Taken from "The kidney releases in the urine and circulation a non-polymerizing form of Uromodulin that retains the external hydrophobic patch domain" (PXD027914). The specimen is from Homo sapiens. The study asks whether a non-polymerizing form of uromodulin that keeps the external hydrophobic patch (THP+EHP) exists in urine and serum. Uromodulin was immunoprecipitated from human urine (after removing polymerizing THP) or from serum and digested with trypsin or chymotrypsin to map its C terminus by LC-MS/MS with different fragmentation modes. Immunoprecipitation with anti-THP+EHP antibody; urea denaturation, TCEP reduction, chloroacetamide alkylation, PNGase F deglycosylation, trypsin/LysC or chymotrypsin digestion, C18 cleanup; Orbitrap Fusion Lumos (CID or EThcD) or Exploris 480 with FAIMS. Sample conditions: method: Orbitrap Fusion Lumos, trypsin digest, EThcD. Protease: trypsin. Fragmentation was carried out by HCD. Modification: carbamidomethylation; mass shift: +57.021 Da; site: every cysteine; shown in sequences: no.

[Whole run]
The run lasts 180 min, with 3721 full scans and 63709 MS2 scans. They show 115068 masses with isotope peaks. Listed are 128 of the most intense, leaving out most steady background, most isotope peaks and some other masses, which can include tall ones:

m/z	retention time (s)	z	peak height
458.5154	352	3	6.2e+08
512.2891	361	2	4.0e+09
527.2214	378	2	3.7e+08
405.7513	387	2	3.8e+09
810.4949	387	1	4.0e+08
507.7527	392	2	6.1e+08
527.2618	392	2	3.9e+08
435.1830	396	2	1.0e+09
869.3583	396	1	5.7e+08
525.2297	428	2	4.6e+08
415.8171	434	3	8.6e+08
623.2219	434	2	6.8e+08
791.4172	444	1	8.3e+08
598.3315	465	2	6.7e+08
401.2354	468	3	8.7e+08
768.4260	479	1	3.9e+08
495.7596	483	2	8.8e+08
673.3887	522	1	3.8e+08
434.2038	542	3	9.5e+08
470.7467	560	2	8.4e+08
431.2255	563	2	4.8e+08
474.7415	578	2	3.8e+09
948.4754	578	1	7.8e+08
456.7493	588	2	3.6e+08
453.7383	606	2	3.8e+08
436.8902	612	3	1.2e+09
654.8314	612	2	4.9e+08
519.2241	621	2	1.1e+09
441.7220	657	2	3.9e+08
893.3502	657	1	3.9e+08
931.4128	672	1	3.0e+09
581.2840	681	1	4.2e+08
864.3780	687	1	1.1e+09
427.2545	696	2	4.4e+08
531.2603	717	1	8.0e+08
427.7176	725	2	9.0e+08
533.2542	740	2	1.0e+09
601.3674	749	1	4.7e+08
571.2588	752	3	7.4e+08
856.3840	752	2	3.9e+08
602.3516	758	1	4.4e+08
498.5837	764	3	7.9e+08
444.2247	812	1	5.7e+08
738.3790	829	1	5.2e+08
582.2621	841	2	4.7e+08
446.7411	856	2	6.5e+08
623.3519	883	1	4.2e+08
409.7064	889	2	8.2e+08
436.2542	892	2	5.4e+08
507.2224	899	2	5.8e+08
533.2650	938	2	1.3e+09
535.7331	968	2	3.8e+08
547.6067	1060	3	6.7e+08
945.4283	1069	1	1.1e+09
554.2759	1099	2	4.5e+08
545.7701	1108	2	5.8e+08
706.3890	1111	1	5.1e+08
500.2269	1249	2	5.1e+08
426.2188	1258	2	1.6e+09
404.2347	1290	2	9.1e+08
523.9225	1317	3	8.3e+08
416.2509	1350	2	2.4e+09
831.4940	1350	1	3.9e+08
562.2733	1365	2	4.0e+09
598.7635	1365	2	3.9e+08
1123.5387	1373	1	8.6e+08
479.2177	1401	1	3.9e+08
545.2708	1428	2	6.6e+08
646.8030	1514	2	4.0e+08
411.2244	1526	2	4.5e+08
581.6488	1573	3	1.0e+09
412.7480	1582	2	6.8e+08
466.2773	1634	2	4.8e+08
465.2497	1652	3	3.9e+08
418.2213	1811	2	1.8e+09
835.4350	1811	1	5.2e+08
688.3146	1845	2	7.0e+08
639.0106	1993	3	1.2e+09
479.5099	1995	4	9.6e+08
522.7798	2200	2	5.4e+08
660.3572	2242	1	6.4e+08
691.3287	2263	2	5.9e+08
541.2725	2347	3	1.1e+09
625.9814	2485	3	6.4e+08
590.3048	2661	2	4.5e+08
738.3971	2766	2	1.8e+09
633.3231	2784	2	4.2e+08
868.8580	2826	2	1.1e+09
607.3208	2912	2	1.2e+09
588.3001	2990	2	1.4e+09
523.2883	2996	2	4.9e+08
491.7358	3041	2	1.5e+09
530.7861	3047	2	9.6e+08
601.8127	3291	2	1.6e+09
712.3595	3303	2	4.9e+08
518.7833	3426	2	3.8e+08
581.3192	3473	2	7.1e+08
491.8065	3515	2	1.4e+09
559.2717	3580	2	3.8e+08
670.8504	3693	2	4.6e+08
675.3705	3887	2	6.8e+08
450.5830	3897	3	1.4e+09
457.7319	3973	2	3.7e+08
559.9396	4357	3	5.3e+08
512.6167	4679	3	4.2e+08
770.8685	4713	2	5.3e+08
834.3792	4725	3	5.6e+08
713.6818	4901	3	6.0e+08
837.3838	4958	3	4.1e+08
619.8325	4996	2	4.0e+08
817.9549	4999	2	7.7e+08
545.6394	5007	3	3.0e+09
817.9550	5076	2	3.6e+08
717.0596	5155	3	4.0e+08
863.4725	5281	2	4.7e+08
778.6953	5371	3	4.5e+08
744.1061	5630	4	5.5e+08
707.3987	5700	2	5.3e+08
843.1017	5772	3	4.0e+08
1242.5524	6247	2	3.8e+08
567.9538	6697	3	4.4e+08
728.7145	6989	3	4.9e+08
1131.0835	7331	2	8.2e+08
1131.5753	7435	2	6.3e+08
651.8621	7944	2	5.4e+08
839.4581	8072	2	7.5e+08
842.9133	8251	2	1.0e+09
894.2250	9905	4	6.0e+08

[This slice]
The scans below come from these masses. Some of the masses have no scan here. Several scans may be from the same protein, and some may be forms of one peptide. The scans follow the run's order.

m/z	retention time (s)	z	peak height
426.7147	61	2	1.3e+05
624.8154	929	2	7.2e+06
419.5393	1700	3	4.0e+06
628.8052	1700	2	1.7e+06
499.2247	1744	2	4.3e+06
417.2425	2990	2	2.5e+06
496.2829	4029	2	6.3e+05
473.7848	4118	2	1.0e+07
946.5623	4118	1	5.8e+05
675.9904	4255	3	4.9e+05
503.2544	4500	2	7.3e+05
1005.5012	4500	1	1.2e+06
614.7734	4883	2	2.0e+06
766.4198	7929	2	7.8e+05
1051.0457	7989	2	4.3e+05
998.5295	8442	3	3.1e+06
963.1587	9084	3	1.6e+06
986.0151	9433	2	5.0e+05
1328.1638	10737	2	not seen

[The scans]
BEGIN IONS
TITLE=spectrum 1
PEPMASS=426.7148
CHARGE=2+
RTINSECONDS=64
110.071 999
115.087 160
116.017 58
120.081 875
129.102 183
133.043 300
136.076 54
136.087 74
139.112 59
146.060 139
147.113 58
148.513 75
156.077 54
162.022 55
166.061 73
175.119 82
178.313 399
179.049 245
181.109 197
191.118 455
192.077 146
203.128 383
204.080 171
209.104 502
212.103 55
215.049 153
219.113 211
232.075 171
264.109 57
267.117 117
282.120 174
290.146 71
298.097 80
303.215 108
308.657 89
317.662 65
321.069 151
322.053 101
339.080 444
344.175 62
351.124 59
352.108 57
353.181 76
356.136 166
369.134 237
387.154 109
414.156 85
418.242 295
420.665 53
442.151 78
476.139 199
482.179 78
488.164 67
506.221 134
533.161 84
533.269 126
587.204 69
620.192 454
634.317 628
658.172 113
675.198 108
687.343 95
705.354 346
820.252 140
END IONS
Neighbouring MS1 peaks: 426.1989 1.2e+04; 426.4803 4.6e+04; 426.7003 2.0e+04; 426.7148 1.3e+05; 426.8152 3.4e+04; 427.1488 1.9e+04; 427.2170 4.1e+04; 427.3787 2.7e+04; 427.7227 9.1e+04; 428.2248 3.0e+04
Putative IDs:
#1 FATDDRK - very strong
Source protein: Enoyl-CoA hydratase, mitochondrial (ECHS1, P30084)
Peak labels: 120.08 is F immonium; 129.10 is y1-H2O; 147.11 is y1; 191.12 is a2; 219.11 is b2; 303.22 is y2; 308.66 is y5-H2O^2; 317.66 is y5^2; 344.18 is y6-H2O^2; 353.18 is y6^2; 418.24 is y3; 533.27 is y4; 634.32 is y5; 687.34 is y6-H2O; 705.35 is y6

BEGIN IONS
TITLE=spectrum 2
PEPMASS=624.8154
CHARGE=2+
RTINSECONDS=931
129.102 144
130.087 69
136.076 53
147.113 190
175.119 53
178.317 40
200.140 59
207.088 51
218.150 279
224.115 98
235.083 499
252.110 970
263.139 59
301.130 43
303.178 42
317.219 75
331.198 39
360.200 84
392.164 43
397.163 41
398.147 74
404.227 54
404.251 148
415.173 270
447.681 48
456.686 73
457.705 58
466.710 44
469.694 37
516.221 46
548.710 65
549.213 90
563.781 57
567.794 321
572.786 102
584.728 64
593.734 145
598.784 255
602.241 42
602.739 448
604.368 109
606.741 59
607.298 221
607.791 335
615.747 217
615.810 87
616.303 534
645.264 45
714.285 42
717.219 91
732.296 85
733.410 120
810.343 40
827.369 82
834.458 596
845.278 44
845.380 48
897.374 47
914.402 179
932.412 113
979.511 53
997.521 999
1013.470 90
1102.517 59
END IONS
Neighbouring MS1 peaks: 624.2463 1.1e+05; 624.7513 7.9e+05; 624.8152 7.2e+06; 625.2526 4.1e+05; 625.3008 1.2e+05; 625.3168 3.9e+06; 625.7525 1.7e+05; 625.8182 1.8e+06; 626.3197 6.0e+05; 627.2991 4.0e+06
Putative IDs:
#1 NHYTESISVAK - very strong
Source protein: Sialidase-1 (NEU1, Q99519)
Peak labels: 129.10 is y1-H2O; 130.09 is y1-NH3; 136.08 is Y immonium; 147.11 is y1; 200.14 is y2-H2O; 218.15 is y2; 224.12 is a2; 235.08 is b2-NH3; 252.11 is b2; 301.13 is int(HY); 317.22 is y3; 397.16 is b3-H2O; 398.15 is b3-NH3; 404.25 is y4; 415.17 is b3; 457.71 is b8-H2O^2; 466.71 is b8^2; 516.22 is b4; 567.79 is y10^2; 604.37 is y6; 615.81 is prec-H2O^2; 616.30 is prec-NH3^2; 645.26 is b5; 714.29 is b6-H2O; 732.30 is b6; 733.41 is y7; 827.37 is b7-H2O; 834.46 is y8; 845.38 is b7; 914.40 is b8-H2O; 932.41 is b8; 979.51 is y9-H2O; 997.52 is y9; 1013.47 is b9-H2O; 1102.52 is b10

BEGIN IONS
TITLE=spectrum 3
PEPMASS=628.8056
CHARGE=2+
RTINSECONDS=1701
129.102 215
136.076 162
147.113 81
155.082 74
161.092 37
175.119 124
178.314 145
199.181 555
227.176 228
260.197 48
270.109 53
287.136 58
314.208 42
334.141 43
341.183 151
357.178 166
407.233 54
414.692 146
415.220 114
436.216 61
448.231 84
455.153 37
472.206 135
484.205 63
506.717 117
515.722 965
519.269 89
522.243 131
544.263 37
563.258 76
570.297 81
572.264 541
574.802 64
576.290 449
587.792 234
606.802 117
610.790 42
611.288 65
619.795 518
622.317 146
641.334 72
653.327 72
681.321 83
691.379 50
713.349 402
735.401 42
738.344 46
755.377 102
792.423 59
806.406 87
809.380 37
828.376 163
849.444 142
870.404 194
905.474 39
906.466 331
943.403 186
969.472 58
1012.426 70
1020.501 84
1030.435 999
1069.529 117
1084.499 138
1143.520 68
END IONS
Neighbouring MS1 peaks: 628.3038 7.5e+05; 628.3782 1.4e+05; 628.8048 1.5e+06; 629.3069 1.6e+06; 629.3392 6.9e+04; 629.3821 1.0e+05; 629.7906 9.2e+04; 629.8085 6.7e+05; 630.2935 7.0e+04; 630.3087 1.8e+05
Putative IDs:
#1 LLSDDHGASWR - very strong
Source protein: Sialidase-1 (NEU1, Q99519)
Peak labels: 175.12 is y1; 199.18 is a2; 227.18 is b2; 314.21 is b3; 357.18 is y6^2; 414.69 is y7^2; 448.23 is y3; 455.15 is int(SDDH); 472.21 is y8^2; 506.72 is y9-H2O^2; 515.72 is y9^2; 519.27 is y4; 544.26 is b5; 563.26 is y10-H2O^2; 572.26 is y10^2; 576.29 is y5; 619.80 is prec-H2O^2; 653.33 is a6; 681.32 is b6; 713.35 is y6; 738.34 is b7; 809.38 is b8; 828.38 is y7; 943.40 is y8; 1012.43 is y9-H2O; 1030.44 is y9; 1143.52 is y10

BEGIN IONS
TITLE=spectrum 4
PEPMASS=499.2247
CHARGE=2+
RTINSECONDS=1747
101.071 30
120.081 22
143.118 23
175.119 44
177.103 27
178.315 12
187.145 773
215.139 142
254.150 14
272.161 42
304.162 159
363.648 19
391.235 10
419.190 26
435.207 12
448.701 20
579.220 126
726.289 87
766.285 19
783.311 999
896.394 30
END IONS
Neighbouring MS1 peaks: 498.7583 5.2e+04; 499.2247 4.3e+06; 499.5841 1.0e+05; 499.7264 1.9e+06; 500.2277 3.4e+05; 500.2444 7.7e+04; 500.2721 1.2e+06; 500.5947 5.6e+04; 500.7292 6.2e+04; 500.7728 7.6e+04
Putative IDs:
#1 TLGFCDER - very strong
Source protein: 6-phosphogluconolactonase (PGLS, O95336)
Peak labels: 120.08 is F immonium; 175.12 is y1; 187.15 is a2; 215.14 is b2; 254.15 is b3-H2O; 272.16 is b3; 304.16 is y2; 363.65 is y5^2; 419.19 is y3; 448.70 is y7^2; 579.22 is y4; 726.29 is y5; 766.29 is y6-NH3; 783.31 is y6; 896.39 is y7

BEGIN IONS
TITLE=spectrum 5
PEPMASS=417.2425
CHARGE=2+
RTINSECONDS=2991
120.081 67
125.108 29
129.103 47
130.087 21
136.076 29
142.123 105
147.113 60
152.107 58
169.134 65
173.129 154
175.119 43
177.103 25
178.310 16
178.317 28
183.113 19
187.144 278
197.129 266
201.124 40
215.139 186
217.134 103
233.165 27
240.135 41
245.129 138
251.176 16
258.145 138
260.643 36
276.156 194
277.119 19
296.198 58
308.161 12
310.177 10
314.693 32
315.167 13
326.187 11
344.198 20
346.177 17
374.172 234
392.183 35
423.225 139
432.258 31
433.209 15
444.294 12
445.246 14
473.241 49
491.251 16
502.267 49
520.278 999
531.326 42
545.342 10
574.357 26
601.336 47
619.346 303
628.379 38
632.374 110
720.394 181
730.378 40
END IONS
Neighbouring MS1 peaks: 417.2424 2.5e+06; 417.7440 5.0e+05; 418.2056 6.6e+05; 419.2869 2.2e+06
Putative IDs:
#1 LTVPFEK - very strong
Source protein: 6-phosphogluconolactonase (PGLS, O95336)
Peak labels: 120.08 is F immonium; 129.10 is y1-H2O; 130.09 is y1-NH3; 147.11 is y1; 173.13 is int(TV-CO); 183.11 is int(TV-H2O); 187.14 is a2; 197.13 is b2-H2O; 201.12 is int(TV); 215.14 is b2; 217.13 is int(PF-CO); 245.13 is int(PF); 258.15 is y2-H2O; 260.64 is y4^2; 276.16 is y2; 277.12 is int(FE); 296.20 is b3-H2O; 310.18 is y5^2; 344.20 is int(VPF); 374.17 is int(PFE); 423.23 is y3; 445.25 is int(TVPF); 473.24 is int(VPFE); 502.27 is y4-H2O; 520.28 is y4; 601.34 is y5-H2O; 619.35 is y5; 720.39 is y6

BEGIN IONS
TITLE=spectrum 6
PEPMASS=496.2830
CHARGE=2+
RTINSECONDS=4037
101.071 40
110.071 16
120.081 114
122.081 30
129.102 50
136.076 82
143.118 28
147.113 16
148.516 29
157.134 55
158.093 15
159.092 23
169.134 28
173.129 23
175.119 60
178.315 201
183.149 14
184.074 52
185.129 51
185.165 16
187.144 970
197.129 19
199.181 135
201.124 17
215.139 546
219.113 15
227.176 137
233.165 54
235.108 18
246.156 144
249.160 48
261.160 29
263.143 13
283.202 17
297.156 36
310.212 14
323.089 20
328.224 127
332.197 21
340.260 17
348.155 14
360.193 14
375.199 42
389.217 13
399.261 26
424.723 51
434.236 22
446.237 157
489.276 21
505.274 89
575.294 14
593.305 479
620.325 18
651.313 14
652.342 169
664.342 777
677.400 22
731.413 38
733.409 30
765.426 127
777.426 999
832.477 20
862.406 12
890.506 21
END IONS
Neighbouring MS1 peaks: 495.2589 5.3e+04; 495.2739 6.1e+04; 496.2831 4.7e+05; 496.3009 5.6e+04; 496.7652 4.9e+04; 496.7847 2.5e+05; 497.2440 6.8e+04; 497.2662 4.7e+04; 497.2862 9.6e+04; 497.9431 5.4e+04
Putative IDs:
#1 TLLAFAEAR - very strong
Source protein: Sialidase-1 (NEU1, Q99519)
Peak labels: 120.08 is F immonium; 157.13 is int(LA-CO); 158.09 is y1-NH3; 175.12 is y1; 185.13 is int(LA); 187.14 is a2; 197.13 is b2-H2O; 199.18 is int(LL-CO); 215.14 is b2; 219.11 is int(AF); 227.18 is int(LL); 246.16 is y2; 297.16 is y5^2; 310.21 is b3-H2O; 328.22 is b3; 332.20 is int(LAF); 348.16 is int(FAE); 375.20 is y3; 389.22 is y7^2; 399.26 is b4; 446.24 is y4; 575.29 is y5-H2O; 593.31 is y5; 664.34 is y6; 777.43 is y7; 890.51 is y8

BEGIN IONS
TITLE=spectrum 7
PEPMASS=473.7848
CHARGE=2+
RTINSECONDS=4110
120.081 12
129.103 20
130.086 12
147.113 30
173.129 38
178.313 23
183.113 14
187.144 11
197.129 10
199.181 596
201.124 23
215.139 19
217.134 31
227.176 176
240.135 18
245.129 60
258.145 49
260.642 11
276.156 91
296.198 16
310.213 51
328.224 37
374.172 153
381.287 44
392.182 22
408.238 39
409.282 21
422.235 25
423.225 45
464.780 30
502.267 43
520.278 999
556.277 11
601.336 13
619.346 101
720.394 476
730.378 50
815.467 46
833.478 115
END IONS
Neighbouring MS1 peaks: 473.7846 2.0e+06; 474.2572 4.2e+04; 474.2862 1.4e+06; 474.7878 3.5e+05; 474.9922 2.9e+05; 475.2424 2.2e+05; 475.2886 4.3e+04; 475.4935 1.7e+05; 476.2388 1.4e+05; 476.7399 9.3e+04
Compared with scan 5, this peptide measures about 113.08 Da heavier. The peaks in common include that scan's y1, y2, y3, y4, y4^2, y5 and y6. Shifted by that mass: scan 5's b2 to 328.22 (b3 here).
Putative IDs:
#1 LLTVPFEK - very strong
Source protein: 6-phosphogluconolactonase (PGLS, O95336)
Peak labels: 120.08 is F immonium; 129.10 is y1-H2O; 130.09 is y1-NH3; 147.11 is y1; 173.13 is int(TV-CO); 183.11 is int(TV-H2O); 187.14 is int(LT-CO); 197.13 is int(VP); 199.18 is a2; 201.12 is int(TV); 215.14 is int(LT); 217.13 is int(PF-CO); 227.18 is b2; 245.13 is int(PF); 258.15 is y2-H2O; 260.64 is y4^2; 276.16 is y2; 310.21 is b3-H2O; 328.22 is b3; 374.17 is int(PFE); 408.24 is y7-H2O^2; 409.28 is b4-H2O; 423.23 is y3; 464.78 is prec-H2O^2; 502.27 is y4-H2O; 520.28 is y4; 601.34 is y5-H2O; 619.35 is y5; 720.39 is y6; 815.47 is y7-H2O; 833.48 is y7

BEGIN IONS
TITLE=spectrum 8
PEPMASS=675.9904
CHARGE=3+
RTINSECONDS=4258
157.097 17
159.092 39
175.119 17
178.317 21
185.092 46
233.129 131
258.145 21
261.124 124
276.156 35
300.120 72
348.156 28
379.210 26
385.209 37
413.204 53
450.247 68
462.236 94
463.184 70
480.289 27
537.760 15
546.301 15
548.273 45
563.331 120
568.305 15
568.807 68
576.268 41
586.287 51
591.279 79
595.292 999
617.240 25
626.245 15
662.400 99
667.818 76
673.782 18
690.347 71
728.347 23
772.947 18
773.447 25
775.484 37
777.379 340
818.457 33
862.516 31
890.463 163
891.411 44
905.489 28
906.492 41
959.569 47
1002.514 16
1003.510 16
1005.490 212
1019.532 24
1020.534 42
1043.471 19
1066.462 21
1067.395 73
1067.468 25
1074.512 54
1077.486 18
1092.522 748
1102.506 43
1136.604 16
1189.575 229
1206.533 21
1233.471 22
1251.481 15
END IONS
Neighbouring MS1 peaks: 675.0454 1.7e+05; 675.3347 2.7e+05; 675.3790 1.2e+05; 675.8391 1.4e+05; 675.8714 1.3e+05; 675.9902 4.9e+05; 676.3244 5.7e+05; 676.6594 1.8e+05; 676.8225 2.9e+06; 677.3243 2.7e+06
Putative IDs:
#1 SSCGKEN[Deamidated]TSDPSLVIAFGR - moderate
Source protein: Lysosome-associated membrane glycoprotein 1 (LAMP1, P11279), if the peptide is right
Peak labels: 175.12 is y1; 379.21 is y3; 450.25 is y4; 480.29 is y9^2; 546.30 is y5-NH3; 563.33 is y5; 617.24 is b12-H2O^2; 626.25 is b12^2; 662.40 is y6; 673.78 is b13-H2O^2; 775.48 is y7; 862.52 is y8; 959.57 is y9; 1067.40 is b10; 1233.47 is b12-H2O; 1251.48 is b12

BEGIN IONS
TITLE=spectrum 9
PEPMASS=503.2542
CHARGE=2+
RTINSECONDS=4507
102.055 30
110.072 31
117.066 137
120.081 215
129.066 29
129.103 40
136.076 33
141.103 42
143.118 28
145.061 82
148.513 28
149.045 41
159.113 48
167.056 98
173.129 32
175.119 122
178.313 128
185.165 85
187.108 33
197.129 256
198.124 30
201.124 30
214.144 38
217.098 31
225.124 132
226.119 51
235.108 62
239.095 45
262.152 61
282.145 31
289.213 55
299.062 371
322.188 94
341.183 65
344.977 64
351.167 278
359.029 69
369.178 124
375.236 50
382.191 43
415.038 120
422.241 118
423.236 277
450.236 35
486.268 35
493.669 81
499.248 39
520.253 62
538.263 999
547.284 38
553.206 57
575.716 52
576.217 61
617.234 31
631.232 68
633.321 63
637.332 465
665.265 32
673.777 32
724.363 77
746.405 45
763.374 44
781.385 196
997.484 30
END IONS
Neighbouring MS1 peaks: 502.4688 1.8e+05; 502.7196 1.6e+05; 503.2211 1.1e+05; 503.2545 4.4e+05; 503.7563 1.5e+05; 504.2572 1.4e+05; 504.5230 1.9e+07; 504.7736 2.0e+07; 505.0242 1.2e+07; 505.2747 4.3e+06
Putative IDs:
#1 [Gln->pyro-Glu]-QIGSVDTFR - very strong
Source protein: Sialidase-1 (NEU1, Q99519)
Peak labels: 117.07 is int(GS-CO); 120.08 is F immonium; 145.06 is int(GS); 159.11 is int(SV-CO); 175.12 is y1; 187.11 is int(SV); 197.13 is a2; 225.12 is b2; 282.15 is b3; 322.19 is y2; 341.18 is a4; 351.17 is b4-H2O; 369.18 is b4; 382.19 is y7-H2O^2; 423.24 is y3; 450.24 is b5-H2O; 520.25 is y4-H2O; 538.26 is y4; 637.33 is y5; 724.36 is y6; 763.37 is y7-H2O; 781.39 is y7

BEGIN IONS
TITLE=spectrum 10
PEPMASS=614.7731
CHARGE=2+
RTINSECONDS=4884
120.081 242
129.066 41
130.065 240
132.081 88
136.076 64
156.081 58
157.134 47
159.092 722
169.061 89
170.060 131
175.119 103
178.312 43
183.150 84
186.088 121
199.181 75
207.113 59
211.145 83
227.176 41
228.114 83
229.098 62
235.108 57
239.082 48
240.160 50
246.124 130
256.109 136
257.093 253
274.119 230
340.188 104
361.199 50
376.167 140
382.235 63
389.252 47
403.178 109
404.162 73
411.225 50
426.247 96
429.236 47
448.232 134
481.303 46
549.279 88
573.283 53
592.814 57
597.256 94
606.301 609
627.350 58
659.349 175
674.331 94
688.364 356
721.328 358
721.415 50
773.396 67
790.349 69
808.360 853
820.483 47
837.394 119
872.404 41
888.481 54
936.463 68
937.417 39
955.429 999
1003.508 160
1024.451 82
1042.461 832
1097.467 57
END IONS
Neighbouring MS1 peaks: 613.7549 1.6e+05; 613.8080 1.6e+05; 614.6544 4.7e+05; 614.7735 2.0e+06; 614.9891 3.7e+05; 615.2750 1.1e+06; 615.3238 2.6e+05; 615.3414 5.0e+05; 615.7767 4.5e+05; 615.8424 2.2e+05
Putative IDs:
#1 WSFSN[Deamidated]GTSWR - very strong
Source protein: Sialidase-1 (NEU1, Q99519)
Peak labels: 120.08 is F immonium; 159.09 is W immonium; 175.12 is y1; 207.11 is int(SF-CO); 235.11 is int(SF); 246.12 is a2; 256.11 is b2-H2O; 274.12 is b2; 361.20 is y2; 403.18 is b3-H2O; 448.23 is y3; 549.28 is y4; 606.30 is y5; 721.33 is y6; 790.35 is y7-H2O; 808.36 is y7; 937.42 is y8-H2O; 955.43 is y8; 1024.45 is y9-H2O; 1042.46 is y9

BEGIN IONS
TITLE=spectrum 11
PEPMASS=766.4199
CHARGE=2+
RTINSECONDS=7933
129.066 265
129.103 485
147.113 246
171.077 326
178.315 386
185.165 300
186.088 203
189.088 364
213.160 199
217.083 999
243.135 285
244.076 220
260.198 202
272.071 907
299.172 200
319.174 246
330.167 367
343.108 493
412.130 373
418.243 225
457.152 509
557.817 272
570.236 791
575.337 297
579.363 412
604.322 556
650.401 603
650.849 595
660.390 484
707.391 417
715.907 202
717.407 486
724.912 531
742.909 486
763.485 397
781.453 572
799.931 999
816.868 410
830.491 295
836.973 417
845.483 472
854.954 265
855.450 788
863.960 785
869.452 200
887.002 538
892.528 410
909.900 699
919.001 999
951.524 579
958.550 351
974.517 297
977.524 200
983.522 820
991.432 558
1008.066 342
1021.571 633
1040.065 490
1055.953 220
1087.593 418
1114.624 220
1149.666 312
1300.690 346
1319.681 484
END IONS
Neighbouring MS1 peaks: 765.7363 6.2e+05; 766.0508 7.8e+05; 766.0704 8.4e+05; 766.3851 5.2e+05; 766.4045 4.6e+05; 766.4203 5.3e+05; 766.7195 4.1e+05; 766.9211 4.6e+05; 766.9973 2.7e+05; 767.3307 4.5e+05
Putative IDs:
#1 LVTMEQLLWVSGR - strong
Source protein: Sialidase-1 (NEU1, Q99519)
Peak labels: 185.17 is a2; 213.16 is b2; 319.17 is y3; 418.24 is y4; 604.32 is y5; 717.41 is y6; 830.49 is y7; 958.55 is y8; 1087.59 is y9; 1300.69 is b11; 1319.68 is y11

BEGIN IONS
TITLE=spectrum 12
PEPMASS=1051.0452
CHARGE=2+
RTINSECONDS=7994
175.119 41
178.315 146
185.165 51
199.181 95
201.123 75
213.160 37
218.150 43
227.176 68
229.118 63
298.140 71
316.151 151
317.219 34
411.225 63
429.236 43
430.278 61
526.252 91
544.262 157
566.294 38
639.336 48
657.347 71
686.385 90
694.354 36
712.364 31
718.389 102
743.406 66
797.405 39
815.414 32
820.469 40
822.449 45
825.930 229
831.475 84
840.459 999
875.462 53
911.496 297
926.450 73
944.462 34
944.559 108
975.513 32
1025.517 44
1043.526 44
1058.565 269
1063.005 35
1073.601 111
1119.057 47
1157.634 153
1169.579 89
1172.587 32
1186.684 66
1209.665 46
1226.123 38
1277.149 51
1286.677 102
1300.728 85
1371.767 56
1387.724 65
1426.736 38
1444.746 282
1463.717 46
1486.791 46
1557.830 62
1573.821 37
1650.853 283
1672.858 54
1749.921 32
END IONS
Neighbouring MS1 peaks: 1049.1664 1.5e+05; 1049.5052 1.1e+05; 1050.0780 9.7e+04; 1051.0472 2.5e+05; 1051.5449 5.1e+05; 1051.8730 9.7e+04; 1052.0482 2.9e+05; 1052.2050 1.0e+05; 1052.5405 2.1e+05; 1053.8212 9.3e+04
Putative IDs:
#1 N[Deamidated]LSLDIGTEVFAPGPGSGIQK - very strong
Source protein: Sialidase-1 (NEU1, Q99519)
Peak labels: 201.12 is a2; 229.12 is b2; 298.14 is b3-H2O; 316.15 is b3; 411.23 is b4-H2O; 429.24 is b4; 526.25 is b5-H2O; 544.26 is b5; 639.34 is b6-H2O; 657.35 is b6; 686.39 is y7; 743.41 is y8; 797.41 is b8-H2O; 815.41 is b8; 822.45 is y9-H2O; 840.46 is y9; 911.50 is y10; 926.45 is b9-H2O; 944.46 is b9; 1025.52 is b10-H2O; 1043.53 is b10; 1058.57 is y11; 1157.63 is y12; 1172.59 is b11-H2O; 1286.68 is y13; 1387.72 is y14; 1426.74 is y15-H2O; 1444.75 is y15; 1557.83 is y16; 1672.86 is y17

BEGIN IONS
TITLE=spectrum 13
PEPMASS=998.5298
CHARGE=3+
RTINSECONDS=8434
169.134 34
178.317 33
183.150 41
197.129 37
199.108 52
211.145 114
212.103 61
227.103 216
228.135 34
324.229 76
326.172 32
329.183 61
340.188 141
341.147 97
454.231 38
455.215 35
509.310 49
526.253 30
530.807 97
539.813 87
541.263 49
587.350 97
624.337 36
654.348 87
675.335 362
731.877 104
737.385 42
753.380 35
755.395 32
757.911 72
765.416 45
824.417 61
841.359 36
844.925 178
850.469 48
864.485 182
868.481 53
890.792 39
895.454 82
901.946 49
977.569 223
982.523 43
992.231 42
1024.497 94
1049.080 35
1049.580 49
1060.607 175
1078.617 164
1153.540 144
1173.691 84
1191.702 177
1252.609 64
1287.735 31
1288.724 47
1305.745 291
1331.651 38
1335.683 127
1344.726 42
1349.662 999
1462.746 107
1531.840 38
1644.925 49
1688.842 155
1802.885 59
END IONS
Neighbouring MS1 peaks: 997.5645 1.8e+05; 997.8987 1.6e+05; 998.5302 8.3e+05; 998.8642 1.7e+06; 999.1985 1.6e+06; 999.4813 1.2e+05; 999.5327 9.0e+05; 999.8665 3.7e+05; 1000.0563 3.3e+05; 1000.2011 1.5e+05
Putative IDs:
#1 LPIPESQVITINPELPVEEAAEDYAKK - strong
#2 PLIPESQVITINPELPVEEAAEDYAKK - very weak
The order of two neighbouring residues is in doubt.
Source protein: 6-phosphogluconolactonase (PGLS, O95336)
Peak labels under the best match: 169.13 is int(PV-CO); 183.15 is a2; 197.13 is int(PV); 199.11 is int(PE-CO); 211.15 is b2; 212.10 is int(NP); 227.10 is int(PE); 228.14 is int(QV); 324.23 is b3; 326.17 is int(PVE); 329.18 is int(TIN); 340.19 is int(IPE); 341.15 is int(NPE); 454.23 is int(INPE); 455.22 is int(PVEE); 509.31 is y4; 526.25 is int(PVEEA); 541.26 is int(PESQV); 624.34 is y5; 654.35 is int(PESQVI); 675.34 is y12^2; 731.88 is y13^2; 753.38 is y6; 765.42 is b7; 824.42 is y7; 844.93 is y15^2; 864.49 is b8; 890.79 is y24^3; 895.45 is y8; 901.95 is y16^2; 977.57 is b9; 1024.50 is y9; 1060.61 is b10-H2O; 1078.62 is b10; 1153.54 is y10; 1173.69 is b11-H2O; 1191.70 is b11; 1252.61 is y11; 1287.74 is b12-H2O; 1288.72 is b12-NH3; 1305.75 is b12; 1331.65 is y12-H2O; 1335.68 is y24^2; 1349.66 is y12; 1462.75 is y13; 1531.84 is b14; 1644.93 is b15; 1688.84 is y15; 1802.89 is y16

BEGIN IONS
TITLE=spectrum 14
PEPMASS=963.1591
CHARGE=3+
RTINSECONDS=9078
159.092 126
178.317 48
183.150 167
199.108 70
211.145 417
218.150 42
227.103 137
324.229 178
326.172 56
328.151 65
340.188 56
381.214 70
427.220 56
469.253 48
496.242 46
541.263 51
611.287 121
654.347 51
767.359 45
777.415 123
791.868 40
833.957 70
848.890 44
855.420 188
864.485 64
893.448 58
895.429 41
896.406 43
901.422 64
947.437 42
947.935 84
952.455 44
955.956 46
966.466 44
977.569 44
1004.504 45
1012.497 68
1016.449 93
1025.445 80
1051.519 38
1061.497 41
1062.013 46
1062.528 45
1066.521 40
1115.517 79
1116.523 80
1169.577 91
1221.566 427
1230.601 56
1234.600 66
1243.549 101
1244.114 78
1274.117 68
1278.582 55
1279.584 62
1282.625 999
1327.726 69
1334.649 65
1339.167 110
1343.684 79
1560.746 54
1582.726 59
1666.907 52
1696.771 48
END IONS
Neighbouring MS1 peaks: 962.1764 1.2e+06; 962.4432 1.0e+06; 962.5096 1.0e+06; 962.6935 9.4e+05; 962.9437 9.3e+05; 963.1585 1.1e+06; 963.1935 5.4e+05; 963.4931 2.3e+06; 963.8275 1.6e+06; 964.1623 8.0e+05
Relative to scan 13, this peptide measures about 106.11 Da lighter. Shared peaks include that scan's b2, b3, b8 and b9. Moved by the same mass, divided by the ion's charge: scan 13's y15 to 1582.73 (y14 here), y15^2 to 791.87 (y14^2 here), y16 to 1696.77 (y15 here), y16^2 to 848.89 (y15^2 here), y24^2 to 1282.63 (y23^2 here).
Putative IDs:
#1 LPIPESQVITINPELPVEEAAEDYAK plus a sodium ion in place of a proton (+21.982 Da), site not determined - strong
Source protein: 6-phosphogluconolactonase (PGLS, O95336)
Peak labels: 183.15 is a2; 199.11 is int(PE-CO); 211.15 is b2; 218.15 is y2; 227.10 is int(PE); 324.23 is b3; 326.17 is int(PVE); 340.19 is int(IPE); 381.21 is y3; 427.22 is int(IPES); 496.24 is y4; 541.26 is int(PESQV); 611.29 is y11^2; 654.35 is int(PESQVI); 767.36 is y7; 791.87 is y14^2; 848.89 is y15^2; 855.42 is y23^3; 864.49 is b8; 896.41 is y8; 947.44 is y17-NH3^2; 947.94 is y17-NH3^2 13C; 955.96 is y17^2; 977.57 is b9; 1012.50 is y18^2; 1025.45 is y9; 1169.58 is y21^2; 1221.57 is y11; 1274.12 is y23-NH3^2; 1282.63 is y23^2; 1334.65 is y12; 1339.17 is y24^2; 1582.73 is y14; 1666.91 is b15; 1696.77 is y15

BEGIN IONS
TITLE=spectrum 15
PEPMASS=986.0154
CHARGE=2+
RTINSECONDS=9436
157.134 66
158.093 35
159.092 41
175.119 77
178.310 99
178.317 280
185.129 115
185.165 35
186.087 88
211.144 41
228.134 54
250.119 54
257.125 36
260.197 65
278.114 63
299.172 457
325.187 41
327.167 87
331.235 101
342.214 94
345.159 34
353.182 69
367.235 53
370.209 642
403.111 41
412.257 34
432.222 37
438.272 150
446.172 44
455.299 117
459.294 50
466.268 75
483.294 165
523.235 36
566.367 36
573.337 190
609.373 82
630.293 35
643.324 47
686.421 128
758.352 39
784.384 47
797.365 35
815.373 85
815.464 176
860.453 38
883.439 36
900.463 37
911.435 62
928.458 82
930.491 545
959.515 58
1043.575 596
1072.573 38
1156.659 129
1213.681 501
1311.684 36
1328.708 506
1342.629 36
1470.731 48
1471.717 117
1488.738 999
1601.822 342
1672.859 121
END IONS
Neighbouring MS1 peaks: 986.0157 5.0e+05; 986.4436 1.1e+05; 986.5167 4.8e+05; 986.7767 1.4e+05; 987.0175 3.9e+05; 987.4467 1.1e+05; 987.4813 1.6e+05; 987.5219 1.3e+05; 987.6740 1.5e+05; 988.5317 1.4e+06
Putative IDs:
#1 ALNALCDGLIDELNQALK - very strong
Source protein: Enoyl-CoA hydratase, mitochondrial (ECHS1, P30084)
Peak labels: 157.13 is a2; 158.09 is int(NA-CO); 185.13 is b2; 186.09 is int(NA); 228.13 is int(LN); 260.20 is y2; 299.17 is b3; 331.24 is y3; 342.21 is a4; 345.16 is int(ALC); 353.18 is b4-NH3; 370.21 is b4; 412.26 is int(LNAL); 446.17 is int(LCDG); 455.30 is a5; 459.29 is y4; 466.27 is b5-NH3; 483.29 is b5; 573.34 is y5; 643.32 is b6; 686.42 is y6; 758.35 is b7; 797.37 is b8-H2O; 815.37 is b8; 815.46 is y7; 900.46 is a9; 911.44 is b9-NH3; 928.46 is b9; 930.49 is y8; 1043.58 is y9; 1156.66 is y10; 1213.68 is y11; 1311.68 is y12-NH3; 1328.71 is y12; 1470.73 is y13-H2O; 1471.72 is y13-NH3; 1488.74 is y13; 1601.82 is y14; 1672.86 is y15

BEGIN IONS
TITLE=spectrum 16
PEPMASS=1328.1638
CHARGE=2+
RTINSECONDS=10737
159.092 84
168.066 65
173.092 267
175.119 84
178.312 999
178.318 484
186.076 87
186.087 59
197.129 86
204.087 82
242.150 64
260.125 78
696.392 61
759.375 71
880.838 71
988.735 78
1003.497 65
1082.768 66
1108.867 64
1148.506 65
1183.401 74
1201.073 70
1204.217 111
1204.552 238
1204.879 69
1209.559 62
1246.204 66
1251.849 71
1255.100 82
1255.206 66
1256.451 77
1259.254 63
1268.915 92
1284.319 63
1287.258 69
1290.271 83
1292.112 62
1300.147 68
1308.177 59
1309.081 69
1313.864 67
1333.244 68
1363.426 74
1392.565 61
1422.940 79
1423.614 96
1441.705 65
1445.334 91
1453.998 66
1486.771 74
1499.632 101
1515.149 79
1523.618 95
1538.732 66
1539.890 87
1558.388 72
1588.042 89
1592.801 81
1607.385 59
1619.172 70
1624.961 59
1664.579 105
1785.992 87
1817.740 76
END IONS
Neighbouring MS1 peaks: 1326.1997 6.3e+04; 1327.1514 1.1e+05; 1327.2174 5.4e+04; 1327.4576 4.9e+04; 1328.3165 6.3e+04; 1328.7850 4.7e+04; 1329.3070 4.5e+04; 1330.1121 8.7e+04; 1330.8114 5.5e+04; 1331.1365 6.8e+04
Putative IDs: unknown

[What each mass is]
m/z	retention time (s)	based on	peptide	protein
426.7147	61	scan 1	FATDDRK	ECHS1
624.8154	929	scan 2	NHYTESISVAK	NEU1
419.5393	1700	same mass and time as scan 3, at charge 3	LLSDDHGASWR	NEU1
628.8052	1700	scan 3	LLSDDHGASWR	NEU1
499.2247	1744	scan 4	TLGFCDER	PGLS
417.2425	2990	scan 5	LTVPFEK	PGLS
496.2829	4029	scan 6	TLLAFAEAR	NEU1
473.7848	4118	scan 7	LLTVPFEK	PGLS
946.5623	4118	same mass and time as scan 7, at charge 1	LLTVPFEK	PGLS
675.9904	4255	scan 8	SSCGKEN[Deamidated]TSDPSLVIAFGR (uncertain)	LAMP1, if the peptide is right
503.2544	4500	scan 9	[Gln->pyro-Glu]-QIGSVDTFR	NEU1
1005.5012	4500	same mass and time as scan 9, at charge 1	[Gln->pyro-Glu]-QIGSVDTFR	NEU1
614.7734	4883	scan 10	WSFSN[Deamidated]GTSWR	NEU1
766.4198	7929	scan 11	LVTMEQLLWVSGR	NEU1
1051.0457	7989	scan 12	N[Deamidated]LSLDIGTEVFAPGPGSGIQK	NEU1
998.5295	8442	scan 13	LPIPESQVITINPELPVEEAAEDYAKK	PGLS
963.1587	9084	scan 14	LPIPESQVITINPELPVEEAAEDYAK with a sodium ion in place of a proton (+21.982 Da) (unlocalised)	PGLS
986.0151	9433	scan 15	ALNALCDGLIDELNQALK	ECHS1
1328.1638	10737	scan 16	unassigned	-

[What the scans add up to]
- Scans 1 and 15: 2 peptides of Enoyl-CoA hydratase, mitochondrial (ECHS1, P30084). These scans cover residues 57-74 and 267-273 of its 290 residues.
- Scans 2, 3, 6, 9, 10, 11 and 12: 7 peptides of Sialidase-1 (NEU1, Q99519). These scans cover residues 57-78, 89-97, 186-206, 231-241, 348-357 and 398-408 of its 415 residues.
- Scans 4, 5, 7, 13 and 14: 5 peptides of 6-phosphogluconolactonase (PGLS, O95336). These scans cover residues 74-81, 103-129 and 247-254 of its 258 residues.